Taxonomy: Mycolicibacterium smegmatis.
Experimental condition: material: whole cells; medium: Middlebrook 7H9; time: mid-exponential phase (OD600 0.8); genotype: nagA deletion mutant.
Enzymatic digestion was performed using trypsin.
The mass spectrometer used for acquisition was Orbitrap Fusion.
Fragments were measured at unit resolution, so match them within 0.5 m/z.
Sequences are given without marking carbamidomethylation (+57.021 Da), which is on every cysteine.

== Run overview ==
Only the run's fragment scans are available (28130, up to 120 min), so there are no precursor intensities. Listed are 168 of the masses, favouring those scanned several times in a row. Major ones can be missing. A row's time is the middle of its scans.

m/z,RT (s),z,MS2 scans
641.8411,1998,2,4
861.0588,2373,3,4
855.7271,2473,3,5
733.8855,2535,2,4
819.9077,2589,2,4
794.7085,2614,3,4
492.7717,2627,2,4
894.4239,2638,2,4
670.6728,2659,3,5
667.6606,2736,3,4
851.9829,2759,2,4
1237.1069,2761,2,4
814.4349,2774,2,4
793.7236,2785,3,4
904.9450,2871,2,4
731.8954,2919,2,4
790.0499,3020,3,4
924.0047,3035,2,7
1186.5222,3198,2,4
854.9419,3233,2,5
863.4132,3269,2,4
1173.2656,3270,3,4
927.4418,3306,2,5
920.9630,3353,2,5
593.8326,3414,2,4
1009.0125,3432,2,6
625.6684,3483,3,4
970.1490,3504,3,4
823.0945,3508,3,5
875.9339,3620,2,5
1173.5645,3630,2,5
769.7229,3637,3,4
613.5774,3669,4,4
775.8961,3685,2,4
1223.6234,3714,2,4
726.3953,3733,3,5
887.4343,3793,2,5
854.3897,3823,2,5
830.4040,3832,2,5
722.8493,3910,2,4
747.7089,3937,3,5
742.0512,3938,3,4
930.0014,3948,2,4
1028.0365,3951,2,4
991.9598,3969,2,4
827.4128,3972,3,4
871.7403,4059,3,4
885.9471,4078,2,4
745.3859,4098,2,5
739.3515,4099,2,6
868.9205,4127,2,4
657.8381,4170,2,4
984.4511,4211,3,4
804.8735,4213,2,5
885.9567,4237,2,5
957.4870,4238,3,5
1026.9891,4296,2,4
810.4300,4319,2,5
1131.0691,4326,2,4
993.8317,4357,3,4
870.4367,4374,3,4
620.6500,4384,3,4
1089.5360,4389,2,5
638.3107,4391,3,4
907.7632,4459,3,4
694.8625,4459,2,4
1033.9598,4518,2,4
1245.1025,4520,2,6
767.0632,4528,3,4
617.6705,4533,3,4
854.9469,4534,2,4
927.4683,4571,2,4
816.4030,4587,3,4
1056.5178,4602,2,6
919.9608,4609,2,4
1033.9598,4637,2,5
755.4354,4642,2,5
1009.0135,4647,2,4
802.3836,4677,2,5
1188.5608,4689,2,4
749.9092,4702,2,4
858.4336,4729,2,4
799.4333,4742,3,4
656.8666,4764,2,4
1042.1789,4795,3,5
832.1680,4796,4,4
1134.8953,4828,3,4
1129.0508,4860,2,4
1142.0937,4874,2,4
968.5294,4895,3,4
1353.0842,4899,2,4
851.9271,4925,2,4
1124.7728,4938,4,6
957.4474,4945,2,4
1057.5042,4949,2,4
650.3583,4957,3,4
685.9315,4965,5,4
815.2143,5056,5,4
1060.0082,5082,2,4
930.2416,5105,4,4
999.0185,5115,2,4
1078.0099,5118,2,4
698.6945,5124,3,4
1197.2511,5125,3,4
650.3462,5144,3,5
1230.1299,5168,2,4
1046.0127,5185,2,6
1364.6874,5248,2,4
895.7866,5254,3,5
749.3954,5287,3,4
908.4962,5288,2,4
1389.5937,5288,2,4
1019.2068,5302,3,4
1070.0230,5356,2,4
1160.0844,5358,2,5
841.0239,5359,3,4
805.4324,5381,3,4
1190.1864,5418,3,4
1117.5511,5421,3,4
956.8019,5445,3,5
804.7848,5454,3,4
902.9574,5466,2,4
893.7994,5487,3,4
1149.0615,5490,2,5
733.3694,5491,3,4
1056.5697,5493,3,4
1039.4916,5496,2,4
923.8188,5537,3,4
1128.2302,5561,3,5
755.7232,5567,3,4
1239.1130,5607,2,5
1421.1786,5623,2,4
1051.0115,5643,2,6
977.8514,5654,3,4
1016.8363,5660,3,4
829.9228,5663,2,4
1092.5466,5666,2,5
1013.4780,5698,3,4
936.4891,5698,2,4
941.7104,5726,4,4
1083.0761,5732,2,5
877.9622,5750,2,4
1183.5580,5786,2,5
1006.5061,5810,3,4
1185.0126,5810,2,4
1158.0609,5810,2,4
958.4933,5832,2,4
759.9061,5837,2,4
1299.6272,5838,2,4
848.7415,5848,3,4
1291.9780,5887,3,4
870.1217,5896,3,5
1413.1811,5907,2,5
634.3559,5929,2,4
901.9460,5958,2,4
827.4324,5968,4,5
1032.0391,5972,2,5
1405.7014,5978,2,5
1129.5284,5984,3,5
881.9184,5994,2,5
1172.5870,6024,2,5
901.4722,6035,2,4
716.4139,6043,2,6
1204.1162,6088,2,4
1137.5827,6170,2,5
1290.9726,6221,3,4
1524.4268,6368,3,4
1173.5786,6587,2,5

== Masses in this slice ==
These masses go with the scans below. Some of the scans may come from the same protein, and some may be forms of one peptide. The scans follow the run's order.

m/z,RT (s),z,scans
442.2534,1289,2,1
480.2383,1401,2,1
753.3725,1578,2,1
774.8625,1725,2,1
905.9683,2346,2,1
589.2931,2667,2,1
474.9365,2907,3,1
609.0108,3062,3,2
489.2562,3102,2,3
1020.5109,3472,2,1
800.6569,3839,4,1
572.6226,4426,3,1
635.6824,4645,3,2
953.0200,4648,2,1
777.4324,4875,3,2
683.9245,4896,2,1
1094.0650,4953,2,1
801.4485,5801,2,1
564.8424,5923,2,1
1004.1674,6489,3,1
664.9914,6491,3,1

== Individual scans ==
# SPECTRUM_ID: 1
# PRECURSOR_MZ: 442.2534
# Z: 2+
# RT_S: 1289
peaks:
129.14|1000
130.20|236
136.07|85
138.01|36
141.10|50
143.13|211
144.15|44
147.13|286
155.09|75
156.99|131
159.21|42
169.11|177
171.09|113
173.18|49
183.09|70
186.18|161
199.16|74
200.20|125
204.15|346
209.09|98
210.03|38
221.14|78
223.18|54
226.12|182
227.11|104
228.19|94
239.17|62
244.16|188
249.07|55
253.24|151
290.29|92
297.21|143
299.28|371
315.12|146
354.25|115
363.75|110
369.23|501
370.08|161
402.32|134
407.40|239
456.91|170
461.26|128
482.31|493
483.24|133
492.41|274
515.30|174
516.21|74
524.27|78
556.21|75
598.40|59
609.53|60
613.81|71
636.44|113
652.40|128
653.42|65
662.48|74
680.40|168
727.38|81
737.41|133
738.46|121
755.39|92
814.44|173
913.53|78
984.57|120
Ion assignments: 147.13 y(1) +K; 204.15 y(2) +G; 402.32 y(4) +PT; 515.30 y(5) +L; 727.38 y(7) +PD; 369.23 b(3) +RPD; 482.31 b(4) +L; 290.29 b(5)++ +P; 680.40 b(6) +T; 737.41 b(7) +G; 186.18 y(2)-H2O; 662.48 b(6)-H2O; 129.14 a(1); 226.12 a(2); 652.40 a(6); 370.08 b(3) 13C; 483.24 b(4) 13C; 516.21 y(5) 13C
Possible sequences:
- RPDLPTGK (secure)
Source protein: 23s ribosomal RNA methyltransferase (MSMEG_5687, A0R432)

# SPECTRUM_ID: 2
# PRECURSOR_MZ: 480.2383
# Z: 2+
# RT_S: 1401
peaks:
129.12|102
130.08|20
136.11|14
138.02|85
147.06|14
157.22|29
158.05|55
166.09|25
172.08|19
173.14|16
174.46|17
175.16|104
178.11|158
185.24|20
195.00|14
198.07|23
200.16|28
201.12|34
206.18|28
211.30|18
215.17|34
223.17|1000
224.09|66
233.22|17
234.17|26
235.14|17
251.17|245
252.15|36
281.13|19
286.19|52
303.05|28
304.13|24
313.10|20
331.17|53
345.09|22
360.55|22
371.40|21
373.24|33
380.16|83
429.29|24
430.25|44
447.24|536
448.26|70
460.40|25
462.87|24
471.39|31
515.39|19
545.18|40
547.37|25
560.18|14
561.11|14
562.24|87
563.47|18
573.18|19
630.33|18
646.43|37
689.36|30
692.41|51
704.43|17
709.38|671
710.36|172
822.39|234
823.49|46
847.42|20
Ion assignments: 175.16 y(1) +R; 303.05 y(3) +AG; 447.24 y(5) +GS; 562.24 y(6) +D; 709.38 y(7) +F; 822.39 y(8) +I; 251.17 b(2) +HI; 157.22 y(1)-H2O; 158.05 y(1)-NH3; 286.19 y(3)-NH3; 373.24 y(4)-NH3; 429.29 y(5)-H2O; 430.25 y(5)-NH3; 545.18 y(6)-NH3; 692.41 y(7)-NH3; 380.16 b(3)-H2O; 223.17 a(2); 471.39 p-H2O++; 448.26 y(5) 13C; 823.49 y(8) 13C
Possible sequences:
- HIFDGSAGR (secure)
Source protein: Lipid transfer protein or keto acyl-CoA thiolase Ltp4 (MSMEI_5762, I7GF46)

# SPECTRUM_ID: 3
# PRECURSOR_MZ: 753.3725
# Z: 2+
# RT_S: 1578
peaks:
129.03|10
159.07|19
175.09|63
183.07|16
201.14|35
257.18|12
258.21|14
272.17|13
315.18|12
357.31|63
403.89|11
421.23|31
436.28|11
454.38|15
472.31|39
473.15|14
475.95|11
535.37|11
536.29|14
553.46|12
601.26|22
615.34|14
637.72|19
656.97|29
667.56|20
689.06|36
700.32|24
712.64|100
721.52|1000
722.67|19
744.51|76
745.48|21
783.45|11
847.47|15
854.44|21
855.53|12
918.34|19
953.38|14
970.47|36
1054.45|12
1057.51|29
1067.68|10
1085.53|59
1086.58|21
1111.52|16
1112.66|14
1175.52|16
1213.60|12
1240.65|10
Ion assignments: 175.09 y(1) +R; 421.23 y(3) +M[+15.9949]V; 536.29 y(4) +D; 689.06 y(13)++; 201.14 b(2) +EA; 472.31 b(5) +IGT; 970.47 b(10); 1085.53 b(11) +D; 1057.51 a(11); 744.51 p-H2O++; 473.15 b(5) 13C; 1086.58 b(11) 13C
Possible sequences:
- EAIGTVAGRDDM[+15.9949]VR (secure)
Source protein: CsbD-like domain-containing protein (MSMEG_1770, A0QTA4)

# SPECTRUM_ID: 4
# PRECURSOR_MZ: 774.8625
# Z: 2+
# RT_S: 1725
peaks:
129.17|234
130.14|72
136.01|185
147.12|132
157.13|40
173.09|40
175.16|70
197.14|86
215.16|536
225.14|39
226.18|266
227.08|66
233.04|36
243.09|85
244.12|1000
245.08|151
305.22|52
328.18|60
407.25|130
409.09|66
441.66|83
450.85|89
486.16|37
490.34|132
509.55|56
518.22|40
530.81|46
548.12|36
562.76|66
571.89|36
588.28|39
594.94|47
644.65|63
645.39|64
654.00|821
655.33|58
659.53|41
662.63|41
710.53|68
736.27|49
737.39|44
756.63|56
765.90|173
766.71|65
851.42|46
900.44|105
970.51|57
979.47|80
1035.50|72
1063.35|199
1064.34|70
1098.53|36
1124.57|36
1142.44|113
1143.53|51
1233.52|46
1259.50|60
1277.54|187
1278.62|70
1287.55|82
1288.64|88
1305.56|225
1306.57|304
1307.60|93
Ion assignments: 147.12 y(1) +K; 244.12 y(2) +P; 407.25 y(3) +Y; 979.47 y(8); 1306.57 y(11) +PDD; 654.00 y(11)++; 710.53 y(12)++ +L; 243.09 b(2) +EL; 970.51 b(8); 1142.44 b(10) +AT; 1305.56 b(11) +Y; 129.17 y(1)-H2O; 226.18 y(2)-H2O; 225.14 b(2)-H2O; 1124.57 b(10)-H2O; 1287.55 b(11)-H2O; 215.16 a(2); 1277.54 a(11); 490.34 y(8)++ or y(4)-H2O; 1288.64 y(11)-H2O or b(11)-NH3; 765.90 p-H2O++; 136.01 immonium Y; 1143.53 b(10) 13C; 1307.60 y(11) 13C
Possible sequences:
- ELPDDERDATYPK (secure)
Source protein: Hemerythrin HHE cation binding domain protein (MSMEI_2929, I7FKZ9)

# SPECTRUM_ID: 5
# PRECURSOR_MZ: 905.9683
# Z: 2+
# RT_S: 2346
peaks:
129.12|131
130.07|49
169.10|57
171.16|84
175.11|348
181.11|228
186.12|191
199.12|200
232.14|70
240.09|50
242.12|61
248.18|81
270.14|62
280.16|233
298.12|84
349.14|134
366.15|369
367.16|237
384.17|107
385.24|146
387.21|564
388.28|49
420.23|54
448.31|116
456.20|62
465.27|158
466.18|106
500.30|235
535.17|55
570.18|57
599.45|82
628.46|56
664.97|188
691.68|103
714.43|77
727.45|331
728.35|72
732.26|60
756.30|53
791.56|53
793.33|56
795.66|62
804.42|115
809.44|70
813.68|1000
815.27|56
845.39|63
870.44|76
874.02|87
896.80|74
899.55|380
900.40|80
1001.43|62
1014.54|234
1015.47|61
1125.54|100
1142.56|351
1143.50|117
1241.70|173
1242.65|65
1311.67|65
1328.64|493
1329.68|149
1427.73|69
Ion assignments: 175.11 y(1) +R; 387.21 y(3) +PD; 500.30 y(4) +L; 599.45 y(5) +V; 727.45 y(6) +K; 899.55 y(8) +GD; 1014.54 y(9) +D; 1142.56 y(10) +Q; 1241.70 y(11) +V; 1328.64 y(12) +S; 664.97 y(12)++; 1427.73 y(13) +V; 714.43 y(13)++; 813.68 y(15)++ +PT; 870.44 y(16)++ +N; 186.12 b(2) +AN; 384.17 b(4) +PT; 570.18 b(6) +VS; 1125.54 y(10)-NH3; 804.42 y(15)-H2O++; 169.10 b(2)-NH3; 366.15 b(4)-H2O; 465.27 b(5)-H2O; 388.28 y(3) 13C; 728.35 y(6) 13C; 900.40 y(8) 13C; 1015.47 y(9) 13C; 1143.50 y(10) 13C; 1242.65 y(11) 13C; 1329.68 y(12) 13C
Possible sequences:
- ANPTVSVQDGDKVLPDR (secure)
Source protein: Nitroreductase (MSMEG_2027, A0QU01)

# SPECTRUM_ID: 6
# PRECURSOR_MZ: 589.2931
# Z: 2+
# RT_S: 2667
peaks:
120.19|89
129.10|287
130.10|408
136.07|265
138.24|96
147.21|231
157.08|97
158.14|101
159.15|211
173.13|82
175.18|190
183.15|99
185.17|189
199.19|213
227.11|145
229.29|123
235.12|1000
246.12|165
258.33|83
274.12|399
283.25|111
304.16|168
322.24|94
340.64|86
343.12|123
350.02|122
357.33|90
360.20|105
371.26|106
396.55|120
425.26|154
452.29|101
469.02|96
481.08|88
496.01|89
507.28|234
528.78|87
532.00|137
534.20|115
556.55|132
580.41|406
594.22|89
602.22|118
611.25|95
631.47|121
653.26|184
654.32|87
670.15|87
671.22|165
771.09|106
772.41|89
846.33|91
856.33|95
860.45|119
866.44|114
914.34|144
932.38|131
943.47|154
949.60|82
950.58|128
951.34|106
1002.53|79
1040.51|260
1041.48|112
Ion assignments: 147.21 y(1) +K; 246.12 y(2) +V; 360.20 y(3) +N; 507.28 y(4) +F; 856.33 y(6) +WY; 943.47 y(7) +S; 1040.51 y(8) +P; 235.12 b(2) +HP; 322.24 b(3) +S; 671.22 b(5) +WY; 932.38 b(7) +FN; 129.10 y(1)-H2O; 130.10 y(1)-NH3; 304.16 b(3)-H2O; 653.26 b(5)-H2O; 914.34 b(7)-H2O; 580.41 p-H2O++; 120.19 immonium F; 136.07 immonium Y; 159.15 immonium W; 654.32 b(5)-H2O 13C; 1041.48 y(8) 13C
Possible sequences:
- HPSWYFNVK (secure)
Source protein: Nitroreductase (MSMEG_2027, A0QU01)

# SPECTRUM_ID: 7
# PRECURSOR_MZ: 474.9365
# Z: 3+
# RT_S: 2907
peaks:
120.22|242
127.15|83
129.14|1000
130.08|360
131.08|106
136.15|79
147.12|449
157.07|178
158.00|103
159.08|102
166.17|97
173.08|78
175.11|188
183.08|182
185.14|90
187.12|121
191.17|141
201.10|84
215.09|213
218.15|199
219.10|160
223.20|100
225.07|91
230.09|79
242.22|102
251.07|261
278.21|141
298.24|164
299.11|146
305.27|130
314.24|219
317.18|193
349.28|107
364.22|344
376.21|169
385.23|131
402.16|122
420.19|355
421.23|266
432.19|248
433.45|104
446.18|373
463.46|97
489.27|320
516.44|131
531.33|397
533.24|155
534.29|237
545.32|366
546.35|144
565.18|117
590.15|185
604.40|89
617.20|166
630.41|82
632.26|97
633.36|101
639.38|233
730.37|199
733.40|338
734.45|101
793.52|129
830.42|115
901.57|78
Ion assignments: 147.12 y(1) +K; 218.15 y(2) +A; 317.18 y(3) +V; 432.19 y(4) +D; 531.33 y(5) +V; 630.41 y(6) +V; 402.16 y(8)++ +DG; 251.07 b(2) +IH; 364.22 b(3) +L; 129.14 y(1)-H2O; 201.10 y(2)-NH3
Possible sequences:
- IHLVTGDGVVDVAK (secure)
Source protein: HpcE protein (MSMEG_2007, A0QTY3)

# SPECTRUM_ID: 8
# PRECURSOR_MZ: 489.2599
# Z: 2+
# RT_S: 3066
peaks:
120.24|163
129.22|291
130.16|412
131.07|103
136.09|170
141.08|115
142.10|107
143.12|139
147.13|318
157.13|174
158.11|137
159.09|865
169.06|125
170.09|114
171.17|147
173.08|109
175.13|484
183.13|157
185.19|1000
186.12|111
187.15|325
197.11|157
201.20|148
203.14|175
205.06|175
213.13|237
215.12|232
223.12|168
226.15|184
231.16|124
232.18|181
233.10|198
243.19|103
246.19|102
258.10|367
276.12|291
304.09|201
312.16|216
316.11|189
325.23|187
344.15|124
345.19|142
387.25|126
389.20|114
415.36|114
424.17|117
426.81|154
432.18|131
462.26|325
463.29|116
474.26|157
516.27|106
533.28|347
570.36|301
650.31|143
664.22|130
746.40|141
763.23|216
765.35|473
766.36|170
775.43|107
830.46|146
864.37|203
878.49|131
Ion assignments: 147.13 y(1) +K; 276.12 y(2) +E; 462.26 y(3) +W; 533.28 y(4) +A; 664.22 y(5) +M; 765.35 y(6) +T; 878.49 y(7) +L; 213.13 b(2) +VL; 516.27 b(5) +TMA; 185.19 a(2); 258.10 y(2)-H2O or y(4)-H2O++; 159.09 immonium W; 463.29 y(3) 13C; 766.36 y(6) 13C
Possible sequences:
- VLTMAWEK (secure)
Source protein: Acetyl-CoA acetyltransferase (MSMEG_5923, A0R4R1)

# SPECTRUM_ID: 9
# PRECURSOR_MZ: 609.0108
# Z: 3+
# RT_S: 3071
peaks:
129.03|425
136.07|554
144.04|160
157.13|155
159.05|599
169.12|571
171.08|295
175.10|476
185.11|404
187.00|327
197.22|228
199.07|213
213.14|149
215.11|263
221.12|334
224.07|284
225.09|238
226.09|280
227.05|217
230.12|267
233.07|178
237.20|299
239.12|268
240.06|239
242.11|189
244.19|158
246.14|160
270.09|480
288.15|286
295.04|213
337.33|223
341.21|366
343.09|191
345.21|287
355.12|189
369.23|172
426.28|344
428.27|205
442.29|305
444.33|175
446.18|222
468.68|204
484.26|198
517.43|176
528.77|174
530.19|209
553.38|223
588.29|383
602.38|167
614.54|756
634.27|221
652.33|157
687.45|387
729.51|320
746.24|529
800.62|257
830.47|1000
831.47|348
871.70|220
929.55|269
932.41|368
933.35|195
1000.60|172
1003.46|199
Ion assignments: 246.14 y(2) +VK; 446.18 y(4) +SL; 517.43 y(5) +A; 588.29 y(6) +A; 687.45 y(7) +V; 800.62 y(8) +I; 871.70 y(9) +A; 530.19 y(11)++ +ST; 237.20 b(2) +VH; 553.38 b(6); 652.33 b(7) +V; 355.12 b(8)++ +G; 129.03 y(1)-H2O; 341.21 y(3)-H2O; 428.27 y(4)-H2O; 634.27 b(7)-H2O
Possible sequences:
- VHTAGSVGGSTAIVAASLVK (secure)
Source protein: Acetyl-CoA acetyltransferase (MSMEG_5923, A0R4R1)

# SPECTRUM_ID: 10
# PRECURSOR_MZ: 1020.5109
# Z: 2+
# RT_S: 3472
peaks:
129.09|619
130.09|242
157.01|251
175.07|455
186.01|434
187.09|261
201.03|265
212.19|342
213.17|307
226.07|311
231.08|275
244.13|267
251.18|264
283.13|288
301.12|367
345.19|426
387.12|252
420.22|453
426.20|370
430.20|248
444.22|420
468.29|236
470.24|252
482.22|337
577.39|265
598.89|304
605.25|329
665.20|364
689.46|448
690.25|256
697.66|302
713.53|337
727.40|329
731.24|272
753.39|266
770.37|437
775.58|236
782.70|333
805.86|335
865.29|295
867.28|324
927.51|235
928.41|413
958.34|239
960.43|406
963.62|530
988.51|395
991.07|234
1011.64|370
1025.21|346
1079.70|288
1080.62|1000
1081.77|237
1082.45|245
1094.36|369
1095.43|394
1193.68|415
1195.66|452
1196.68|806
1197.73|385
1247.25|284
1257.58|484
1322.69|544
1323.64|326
Ion assignments: 175.07 y(1) +R; 345.19 y(3) +VA; 444.22 y(4) +V; 1080.62 y(10); 1193.68 y(11) +I; 1322.69 y(12) +E; 928.41 y(17)++; 186.01 b(2) +AN; 283.13 b(3) +P; 468.29 b(5) +NA; 605.25 b(6) +H; 960.43 b(9) +IEI; 157.01 y(1)-H2O; 426.20 y(4)-H2O; 577.39 a(6); 1011.64 p-H2O++; 1081.77 y(10) 13C; 1323.64 y(12) 13C
Possible sequences:
- ANPNAHIEIGTEAYDVVAR (secure)
Source protein: Hemerythrin HHE cation binding domain protein (MSMEI_2929, I7FKZ9)

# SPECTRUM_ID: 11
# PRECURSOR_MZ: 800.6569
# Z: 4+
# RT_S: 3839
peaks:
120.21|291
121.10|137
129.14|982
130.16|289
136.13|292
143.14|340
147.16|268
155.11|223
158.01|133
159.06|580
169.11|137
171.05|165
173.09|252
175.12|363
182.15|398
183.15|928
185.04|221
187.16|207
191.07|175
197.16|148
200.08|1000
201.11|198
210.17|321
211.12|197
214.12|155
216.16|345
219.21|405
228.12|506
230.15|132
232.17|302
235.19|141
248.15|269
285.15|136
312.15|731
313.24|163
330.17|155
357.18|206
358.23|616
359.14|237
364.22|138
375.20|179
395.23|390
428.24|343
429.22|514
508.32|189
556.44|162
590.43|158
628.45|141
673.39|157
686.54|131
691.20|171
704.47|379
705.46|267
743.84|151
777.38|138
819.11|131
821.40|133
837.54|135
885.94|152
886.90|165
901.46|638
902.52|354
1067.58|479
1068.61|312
Ion assignments: 147.16 y(1) +K; 248.15 y(2) +T; 395.23 y(3) +F; 508.32 y(4) +I; 704.47 y(6) +PV; 1067.58 y(9) +PEH; 228.12 b(2) +QV; 375.20 b(3) +F; 129.14 y(1)-H2O; 230.15 y(2)-H2O; 590.43 y(5)-NH3; 210.17 b(2)-H2O; 357.18 b(3)-H2O; 428.24 b(4)-H2O; 200.08 a(2); 885.94 y(16)++ or y(24)+++; 120.21 immonium F; 136.13 immonium Y; 1068.61 y(9) 13C
Possible sequences:
- QVFAVGLNYDDHATESGLSKPEHPVIFTK (probable)
Source protein: HpcE protein (MSMEG_2007, A0QTY3)

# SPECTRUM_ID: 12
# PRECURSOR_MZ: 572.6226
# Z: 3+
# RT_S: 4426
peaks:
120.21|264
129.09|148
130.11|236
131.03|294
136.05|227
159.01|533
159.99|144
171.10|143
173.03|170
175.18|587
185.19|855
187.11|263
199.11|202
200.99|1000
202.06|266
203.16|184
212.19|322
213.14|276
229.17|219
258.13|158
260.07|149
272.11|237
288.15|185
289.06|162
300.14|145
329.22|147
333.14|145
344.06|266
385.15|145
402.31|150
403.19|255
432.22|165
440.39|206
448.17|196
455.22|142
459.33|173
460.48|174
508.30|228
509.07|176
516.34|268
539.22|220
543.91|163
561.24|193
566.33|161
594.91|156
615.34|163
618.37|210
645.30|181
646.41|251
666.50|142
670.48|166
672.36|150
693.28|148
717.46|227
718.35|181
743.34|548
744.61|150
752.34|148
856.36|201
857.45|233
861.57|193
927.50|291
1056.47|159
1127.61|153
Ion assignments: 175.18 y(1) +R; 402.31 y(3) +LN; 539.22 y(4) +H; 743.34 y(6) +GF; 856.36 y(7) +I; 927.50 y(8) +A; 1056.47 y(9) +E; 1127.61 y(10) +A; 159.01 b(2) +AS; 272.11 y(2)-NH3; 385.15 y(3)-NH3; 131.03 a(2); 561.24 a(6)
Possible sequences:
- ASAEVMAEAIGFHLNR (secure)
Source protein: 23s ribosomal RNA methyltransferase (MSMEG_5687, A0R432)

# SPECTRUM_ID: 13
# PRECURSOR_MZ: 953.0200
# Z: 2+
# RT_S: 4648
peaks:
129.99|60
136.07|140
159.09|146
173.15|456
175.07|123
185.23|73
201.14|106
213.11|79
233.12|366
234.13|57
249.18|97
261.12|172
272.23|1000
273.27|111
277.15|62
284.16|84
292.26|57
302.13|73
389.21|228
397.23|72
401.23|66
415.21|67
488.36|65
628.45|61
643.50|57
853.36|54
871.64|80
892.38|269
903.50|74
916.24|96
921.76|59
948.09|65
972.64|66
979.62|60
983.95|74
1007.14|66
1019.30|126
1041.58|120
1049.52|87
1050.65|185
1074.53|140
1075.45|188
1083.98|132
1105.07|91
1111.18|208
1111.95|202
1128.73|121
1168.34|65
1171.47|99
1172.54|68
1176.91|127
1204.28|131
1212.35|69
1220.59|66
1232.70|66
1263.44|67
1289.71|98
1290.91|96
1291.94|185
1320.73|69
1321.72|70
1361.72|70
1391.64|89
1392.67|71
Ion assignments: 175.07 y(1) +R; 272.23 y(2) +P; 628.45 y(5) +IKD; 1049.52 y(8) +EYE; 1320.73 y(11) +SAI; 1391.64 y(12) +A; 201.14 b(2) +IS; 302.13 b(3) +T; 415.21 b(4) +I; 903.50 y(7)-NH3; 284.16 b(3)-H2O; 397.23 b(4)-H2O; 173.15 a(2); 136.07 immonium Y; 1321.72 y(11) 13C; 1392.67 y(12) 13C
Possible sequences:
- ISTIVASAIEYEIKDPR (secure)
Source protein: Ribosome-binding factor A (rbfA, A0QVM8)

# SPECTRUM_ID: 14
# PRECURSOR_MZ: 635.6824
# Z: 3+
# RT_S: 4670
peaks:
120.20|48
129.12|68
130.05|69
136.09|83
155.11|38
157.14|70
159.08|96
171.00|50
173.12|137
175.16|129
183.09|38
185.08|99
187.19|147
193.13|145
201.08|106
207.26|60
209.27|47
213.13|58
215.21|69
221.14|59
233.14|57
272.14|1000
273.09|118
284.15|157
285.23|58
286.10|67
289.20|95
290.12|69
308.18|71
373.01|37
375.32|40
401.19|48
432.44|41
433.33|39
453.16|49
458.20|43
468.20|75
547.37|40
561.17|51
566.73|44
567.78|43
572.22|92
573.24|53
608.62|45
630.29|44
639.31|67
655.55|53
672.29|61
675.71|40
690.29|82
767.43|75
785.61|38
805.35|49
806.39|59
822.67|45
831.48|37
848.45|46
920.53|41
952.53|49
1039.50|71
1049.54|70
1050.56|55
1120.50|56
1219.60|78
Same neutral mass as scan 13, at another charge and at about the same time. Shared peaks include that scan's b(2), y(1), y(2) and y(8).
Ion assignments: 175.16 y(1) +R; 272.14 y(2) +P; 920.53 y(7); 1049.54 y(8) +E; 201.08 b(2) +IS; 672.29 b(7); 639.31 b(12)++; 157.14 y(1)-H2O; 183.09 b(2)-H2O; 284.15 b(3)-H2O; 173.12 a(2); 136.09 immonium Y; 1050.56 y(8) 13C
Possible sequences:
- ISTIVASAIEYEIKDPR (probable)
Source protein: Ribosome-binding factor A (rbfA, A0QVM8)

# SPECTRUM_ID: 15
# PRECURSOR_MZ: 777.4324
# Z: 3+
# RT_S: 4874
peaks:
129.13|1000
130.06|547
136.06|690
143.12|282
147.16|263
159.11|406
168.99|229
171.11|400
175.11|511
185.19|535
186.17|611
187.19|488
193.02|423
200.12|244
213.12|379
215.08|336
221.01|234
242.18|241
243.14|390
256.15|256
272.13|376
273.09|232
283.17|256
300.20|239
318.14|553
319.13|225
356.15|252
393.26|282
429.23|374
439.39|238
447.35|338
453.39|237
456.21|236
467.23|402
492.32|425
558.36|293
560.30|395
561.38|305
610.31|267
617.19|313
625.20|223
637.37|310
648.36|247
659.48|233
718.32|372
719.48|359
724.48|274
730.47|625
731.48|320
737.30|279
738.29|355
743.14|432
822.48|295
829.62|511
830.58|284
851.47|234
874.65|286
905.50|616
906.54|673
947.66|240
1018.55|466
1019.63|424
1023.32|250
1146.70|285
Ion assignments: 318.14 y(3) +GKN; 447.35 y(4) +E; 560.30 y(5) +L; 659.48 y(6) +V; 730.47 y(7) +A; 829.62 y(8) +V; 213.12 b(2) +VL; 492.32 b(5) +AHA; 737.30 b(8) +TSG; 905.50 b(10) +PA; 453.39 b(10)++; 1018.55 b(11) +L; 1146.70 b(12) +Q; 243.14 y(2)-H2O; 300.20 y(3)-H2O; 185.19 a(2); 256.15 a(3); 393.26 a(4); 731.48 y(7) 13C; 830.58 y(8) 13C
Possible sequences:
- VLAHATSGPALQQNLVAVLEGKN (secure)
Source protein: Lipid transfer protein or keto acyl-CoA thiolase Ltp4 (MSMEI_5762, I7GF46)

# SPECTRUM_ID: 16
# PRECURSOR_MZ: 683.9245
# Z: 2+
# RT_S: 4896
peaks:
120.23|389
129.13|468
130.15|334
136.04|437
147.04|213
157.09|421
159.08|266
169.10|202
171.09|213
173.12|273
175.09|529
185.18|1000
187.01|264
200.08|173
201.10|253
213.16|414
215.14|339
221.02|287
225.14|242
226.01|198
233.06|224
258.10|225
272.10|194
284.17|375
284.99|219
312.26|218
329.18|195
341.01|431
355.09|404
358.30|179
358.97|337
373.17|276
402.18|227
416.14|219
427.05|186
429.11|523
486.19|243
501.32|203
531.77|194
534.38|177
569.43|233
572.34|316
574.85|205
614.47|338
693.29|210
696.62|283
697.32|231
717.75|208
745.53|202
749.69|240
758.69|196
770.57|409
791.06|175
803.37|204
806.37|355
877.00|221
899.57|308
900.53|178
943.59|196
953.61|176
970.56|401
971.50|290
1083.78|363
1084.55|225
Ion assignments: 175.09 y(1) +R; 402.18 y(3) +VQ; 501.32 y(4) +V; 614.47 y(5) +L; 770.57 y(7) +GV; 899.57 y(8) +E; 970.56 y(9) +A; 1083.78 y(10) +I; 185.18 b(2) +AL; 284.17 b(3) +V; 953.61 y(9)-NH3; 569.43 a(6); 157.09 a(2) or y(1)-H2O; 900.53 y(8) 13C; 971.50 y(9) 13C
Possible sequences:
- ALVIAEGVLVVQR (secure)
Source protein: 23s ribosomal RNA methyltransferase (MSMEG_5687, A0R432)

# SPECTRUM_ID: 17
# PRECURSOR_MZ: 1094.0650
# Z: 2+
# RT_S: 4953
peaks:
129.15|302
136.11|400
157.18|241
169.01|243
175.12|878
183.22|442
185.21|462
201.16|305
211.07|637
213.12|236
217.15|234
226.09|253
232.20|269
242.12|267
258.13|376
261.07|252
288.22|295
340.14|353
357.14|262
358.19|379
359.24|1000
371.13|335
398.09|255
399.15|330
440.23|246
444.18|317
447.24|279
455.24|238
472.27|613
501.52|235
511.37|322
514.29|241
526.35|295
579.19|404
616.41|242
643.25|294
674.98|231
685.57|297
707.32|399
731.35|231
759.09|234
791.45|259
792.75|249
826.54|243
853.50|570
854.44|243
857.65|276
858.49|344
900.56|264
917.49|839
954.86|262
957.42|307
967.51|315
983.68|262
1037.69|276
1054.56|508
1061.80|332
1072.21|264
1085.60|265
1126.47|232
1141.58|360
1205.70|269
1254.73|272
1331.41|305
Ion assignments: 175.12 y(1) +R; 288.22 y(2) +I; 579.19 y(5) +SGM[+15.9949]; 707.32 y(7) +GA; 917.49 y(9) +PI; 1205.70 y(12) +SSN; 858.49 y(18)++; 1037.69 y(21)++ +PFN; 211.07 b(2) +IP; 358.19 b(3) +F; 472.27 b(4) +N; 157.18 y(1)-H2O; 340.14 b(3)-H2O; 455.24 b(4)-NH3; 183.22 a(2)
Possible sequences:
- IPFNPSGGVLSSNPIGASGM[+15.9949]IR (probable)
Source protein: Acetyl-CoA acetyltransferase (MSMEG_5923, A0R4R1)

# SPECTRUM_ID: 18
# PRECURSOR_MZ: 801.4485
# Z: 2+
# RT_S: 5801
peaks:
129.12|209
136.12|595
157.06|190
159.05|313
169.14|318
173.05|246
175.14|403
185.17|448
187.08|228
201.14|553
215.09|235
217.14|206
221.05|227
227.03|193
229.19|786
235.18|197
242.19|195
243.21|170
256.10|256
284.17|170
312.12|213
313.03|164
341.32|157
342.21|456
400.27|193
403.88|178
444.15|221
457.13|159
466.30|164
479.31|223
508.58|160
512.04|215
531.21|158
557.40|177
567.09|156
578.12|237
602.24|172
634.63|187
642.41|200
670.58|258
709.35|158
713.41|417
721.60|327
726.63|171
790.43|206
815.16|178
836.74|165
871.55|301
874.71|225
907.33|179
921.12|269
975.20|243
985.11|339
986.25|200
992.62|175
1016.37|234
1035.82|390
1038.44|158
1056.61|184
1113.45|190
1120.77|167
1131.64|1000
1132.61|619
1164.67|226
Ion assignments: 175.14 y(1) +R; 642.41 y(6); 713.41 y(7) +A; 1131.64 y(11); 229.19 b(2) +VE; 342.21 b(3) +L; 157.06 y(1)-H2O; 341.32 y(3)-H2O; 201.14 a(2); 136.12 immonium Y; 1132.61 y(11) 13C
Possible sequences:
- VELEPGTYAGLLALR (secure)
Source protein: Rv3651-like N-terminal domain-containing protein (MSMEI_6005, I7GA71)

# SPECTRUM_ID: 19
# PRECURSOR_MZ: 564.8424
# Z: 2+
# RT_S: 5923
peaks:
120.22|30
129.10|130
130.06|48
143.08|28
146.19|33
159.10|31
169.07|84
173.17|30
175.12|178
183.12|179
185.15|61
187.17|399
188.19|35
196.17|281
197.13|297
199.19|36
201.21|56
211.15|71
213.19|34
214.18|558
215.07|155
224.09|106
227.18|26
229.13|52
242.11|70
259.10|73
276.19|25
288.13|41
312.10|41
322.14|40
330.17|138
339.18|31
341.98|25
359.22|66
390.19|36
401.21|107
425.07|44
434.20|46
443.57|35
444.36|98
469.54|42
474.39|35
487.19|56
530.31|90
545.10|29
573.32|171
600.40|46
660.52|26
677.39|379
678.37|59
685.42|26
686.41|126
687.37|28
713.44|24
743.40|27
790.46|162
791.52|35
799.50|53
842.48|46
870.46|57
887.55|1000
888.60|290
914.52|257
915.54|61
Ion assignments: 175.12 y(1) +R; 288.13 y(2) +I; 401.21 y(3) +L; 530.31 y(4) +E; 677.39 y(5) +F; 790.46 y(6) +L; 887.55 y(7) +P; 444.36 y(7)++; 242.11 b(2) +QI; 339.18 b(3) +P; 330.17 y(5)-H2O++; 870.46 y(7)-NH3; 224.09 b(2)-H2O; 322.14 b(3)-NH3; 434.20 b(4)-H2O; 214.18 a(2); 678.37 y(5) 13C; 791.52 y(6) 13C; 888.60 y(7) 13C
Possible sequences:
- QIPLFELIR (secure)
Source protein: Hemerythrin HHE cation binding domain protein (MSMEI_2929, I7FKZ9)

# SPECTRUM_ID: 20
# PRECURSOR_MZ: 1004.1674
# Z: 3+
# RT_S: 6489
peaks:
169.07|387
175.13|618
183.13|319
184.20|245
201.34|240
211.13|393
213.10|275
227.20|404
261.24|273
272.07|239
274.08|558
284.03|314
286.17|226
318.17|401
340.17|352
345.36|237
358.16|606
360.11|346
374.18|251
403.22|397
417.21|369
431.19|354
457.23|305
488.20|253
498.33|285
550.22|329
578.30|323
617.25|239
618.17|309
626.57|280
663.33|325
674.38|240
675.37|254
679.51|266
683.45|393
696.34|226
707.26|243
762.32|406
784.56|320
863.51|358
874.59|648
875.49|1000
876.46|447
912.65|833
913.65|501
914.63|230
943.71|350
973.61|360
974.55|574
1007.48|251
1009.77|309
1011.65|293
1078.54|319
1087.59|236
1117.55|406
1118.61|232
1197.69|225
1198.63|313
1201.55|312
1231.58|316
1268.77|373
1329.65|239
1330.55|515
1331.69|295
Ion assignments: 175.13 y(1) +R; 201.34 y(3)++ +LI; 498.33 y(4) +P; 626.57 y(5) +K; 683.45 y(6) +G; 784.56 y(7) +T; 912.65 y(9) +GA; 1011.65 y(10) +V; 1197.69 y(12) +DA; 1268.77 y(13) +A; 943.71 y(18)++; 169.07 b(2) +AP; 284.03 b(3) +D; 431.19 b(4) +F; 578.30 b(5) +F; 707.26 b(6) +E; 1078.54 b(20)++; 913.65 y(9) 13C
Possible sequences:
- APDFFEGVMMPELFMADAVGATGKPLIR (secure)
Source protein: Acetyl-CoA acetyltransferase (MSMEG_5923, A0R4R1)

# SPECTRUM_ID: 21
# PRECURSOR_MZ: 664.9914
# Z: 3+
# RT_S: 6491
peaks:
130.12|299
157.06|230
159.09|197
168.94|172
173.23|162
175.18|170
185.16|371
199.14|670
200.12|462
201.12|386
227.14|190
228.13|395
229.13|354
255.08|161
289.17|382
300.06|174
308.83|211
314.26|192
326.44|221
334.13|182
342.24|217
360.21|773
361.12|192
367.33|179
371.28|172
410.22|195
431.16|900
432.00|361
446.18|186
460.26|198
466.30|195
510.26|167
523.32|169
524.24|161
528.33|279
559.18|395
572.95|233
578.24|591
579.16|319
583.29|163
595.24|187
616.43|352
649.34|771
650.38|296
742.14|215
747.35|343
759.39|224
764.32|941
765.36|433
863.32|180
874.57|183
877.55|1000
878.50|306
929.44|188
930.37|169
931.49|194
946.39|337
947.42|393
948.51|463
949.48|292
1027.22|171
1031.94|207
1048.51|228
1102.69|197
Ion assignments: 175.18 y(1) +R; 289.17 y(3) +GG; 360.21 y(4) +A; 431.16 y(5) +A; 578.24 y(6) +F; 649.34 y(7) +A; 764.32 y(8) +D; 877.55 y(9) +L; 948.51 y(10) +A; 308.83 b(5)++; 747.35 b(6) +M; 946.39 b(8) +AQ; 523.32 b(9)++ +V; 559.18 b(10)++ +A; 342.24 y(4)-H2O; 931.49 y(10)-NH3; 929.44 b(8)-NH3; 460.26 a(4); 159.09 immonium W; 361.12 y(4) 13C; 432.00 y(5) 13C; 650.38 y(7) 13C; 765.36 y(8) 13C; 878.50 y(9) 13C; 949.48 y(10) 13C
Possible sequences:
- WTAEQMAQVALDAFAAGGR (secure)
Source protein: Lipid transfer protein or keto acyl-CoA thiolase Ltp4 (MSMEI_5762, I7GF46)

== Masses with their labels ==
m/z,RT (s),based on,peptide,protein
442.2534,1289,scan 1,RPDLPTGK,23s ribosomal RNA methyltransferase (A0R432)
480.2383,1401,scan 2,HIFDGSAGR,Lipid transfer protein or keto acyl-CoA thiolase Ltp4 (I7GF46)
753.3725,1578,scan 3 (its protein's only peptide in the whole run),EAIGTVAGRDDM[+15.9949]VR,CsbD-like domain-containing protein (A0QTA4) (rests on one peptide)
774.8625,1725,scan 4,ELPDDERDATYPK,Hemerythrin HHE cation binding domain protein (I7FKZ9)
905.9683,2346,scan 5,ANPTVSVQDGDKVLPDR,Nitroreductase (A0QU01)
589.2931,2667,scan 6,HPSWYFNVK,Nitroreductase (A0QU01)
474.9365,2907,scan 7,IHLVTGDGVVDVAK,HpcE protein (A0QTY3)
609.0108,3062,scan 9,VHTAGSVGGSTAIVAASLVK,Acetyl-CoA acetyltransferase (A0R4R1)
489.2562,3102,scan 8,VLTMAWEK,Acetyl-CoA acetyltransferase (A0R4R1)
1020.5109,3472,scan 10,ANPNAHIEIGTEAYDVVAR,Hemerythrin HHE cation binding domain protein (I7FKZ9)
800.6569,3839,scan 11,QVFAVGLNYDDHATESGLSKPEHPVIFTK,HpcE protein (A0QTY3)
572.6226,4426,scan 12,ASAEVMAEAIGFHLNR,23s ribosomal RNA methyltransferase (A0R432)
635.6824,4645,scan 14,ISTIVASAIEYEIKDPR,rbfA
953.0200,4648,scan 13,ISTIVASAIEYEIKDPR,rbfA
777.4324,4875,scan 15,VLAHATSGPALQQNLVAVLEGKN,Lipid transfer protein or keto acyl-CoA thiolase Ltp4 (I7GF46)
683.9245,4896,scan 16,ALVIAEGVLVVQR,23s ribosomal RNA methyltransferase (A0R432)
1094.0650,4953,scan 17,IPFNPSGGVLSSNPIGASGM[+15.9949]IR,Acetyl-CoA acetyltransferase (A0R4R1)
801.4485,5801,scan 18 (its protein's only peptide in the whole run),VELEPGTYAGLLALR,Rv3651-like N-terminal domain-containing protein (I7GA71) (rests on one peptide)
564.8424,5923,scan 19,QIPLFELIR,Hemerythrin HHE cation binding domain protein (I7FKZ9)
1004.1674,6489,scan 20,APDFFEGVMMPELFMADAVGATGKPLIR,Acetyl-CoA acetyltransferase (A0R4R1)
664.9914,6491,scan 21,WTAEQMAQVALDAFAAGGR,Lipid transfer protein or keto acyl-CoA thiolase Ltp4 (I7GF46)

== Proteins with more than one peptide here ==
- Scans 1, 12 and 16: 3 peptides of 23s ribosomal RNA methyltransferase (MSMEG_5687, A0R432). These scans cover residues 29-49 and 88-103 of its 277 residues.
- Scans 2, 15 and 21: 3 peptides of Lipid transfer protein or keto acyl-CoA thiolase Ltp4 (MSMEI_5762, I7GF46). These scans cover residues 160-178 and 326-357 of its 357 residues.
- Scans 4, 10 and 19: 3 peptides of Hemerythrin HHE cation binding domain protein (MSMEI_2929, I7FKZ9). These scans cover residues 93-124 and 142-150 of its 151 residues.
- Scans 5 and 6: 2 peptides of Nitroreductase (MSMEG_2027, A0QU01). These scans cover residues 74-99 of its 140 residues.
- Scans 7 and 11: 2 peptides of HpcE protein (MSMEG_2007, A0QTY3). These scans cover residues 10-23 and 71-99 of its 287 residues.
- Scans 8, 9, 17 and 20: 4 peptides of Acetyl-CoA acetyltransferase (MSMEG_5923, A0R4R1). These scans cover residues 54-101, 108-115 and 322-343 of its 392 residues.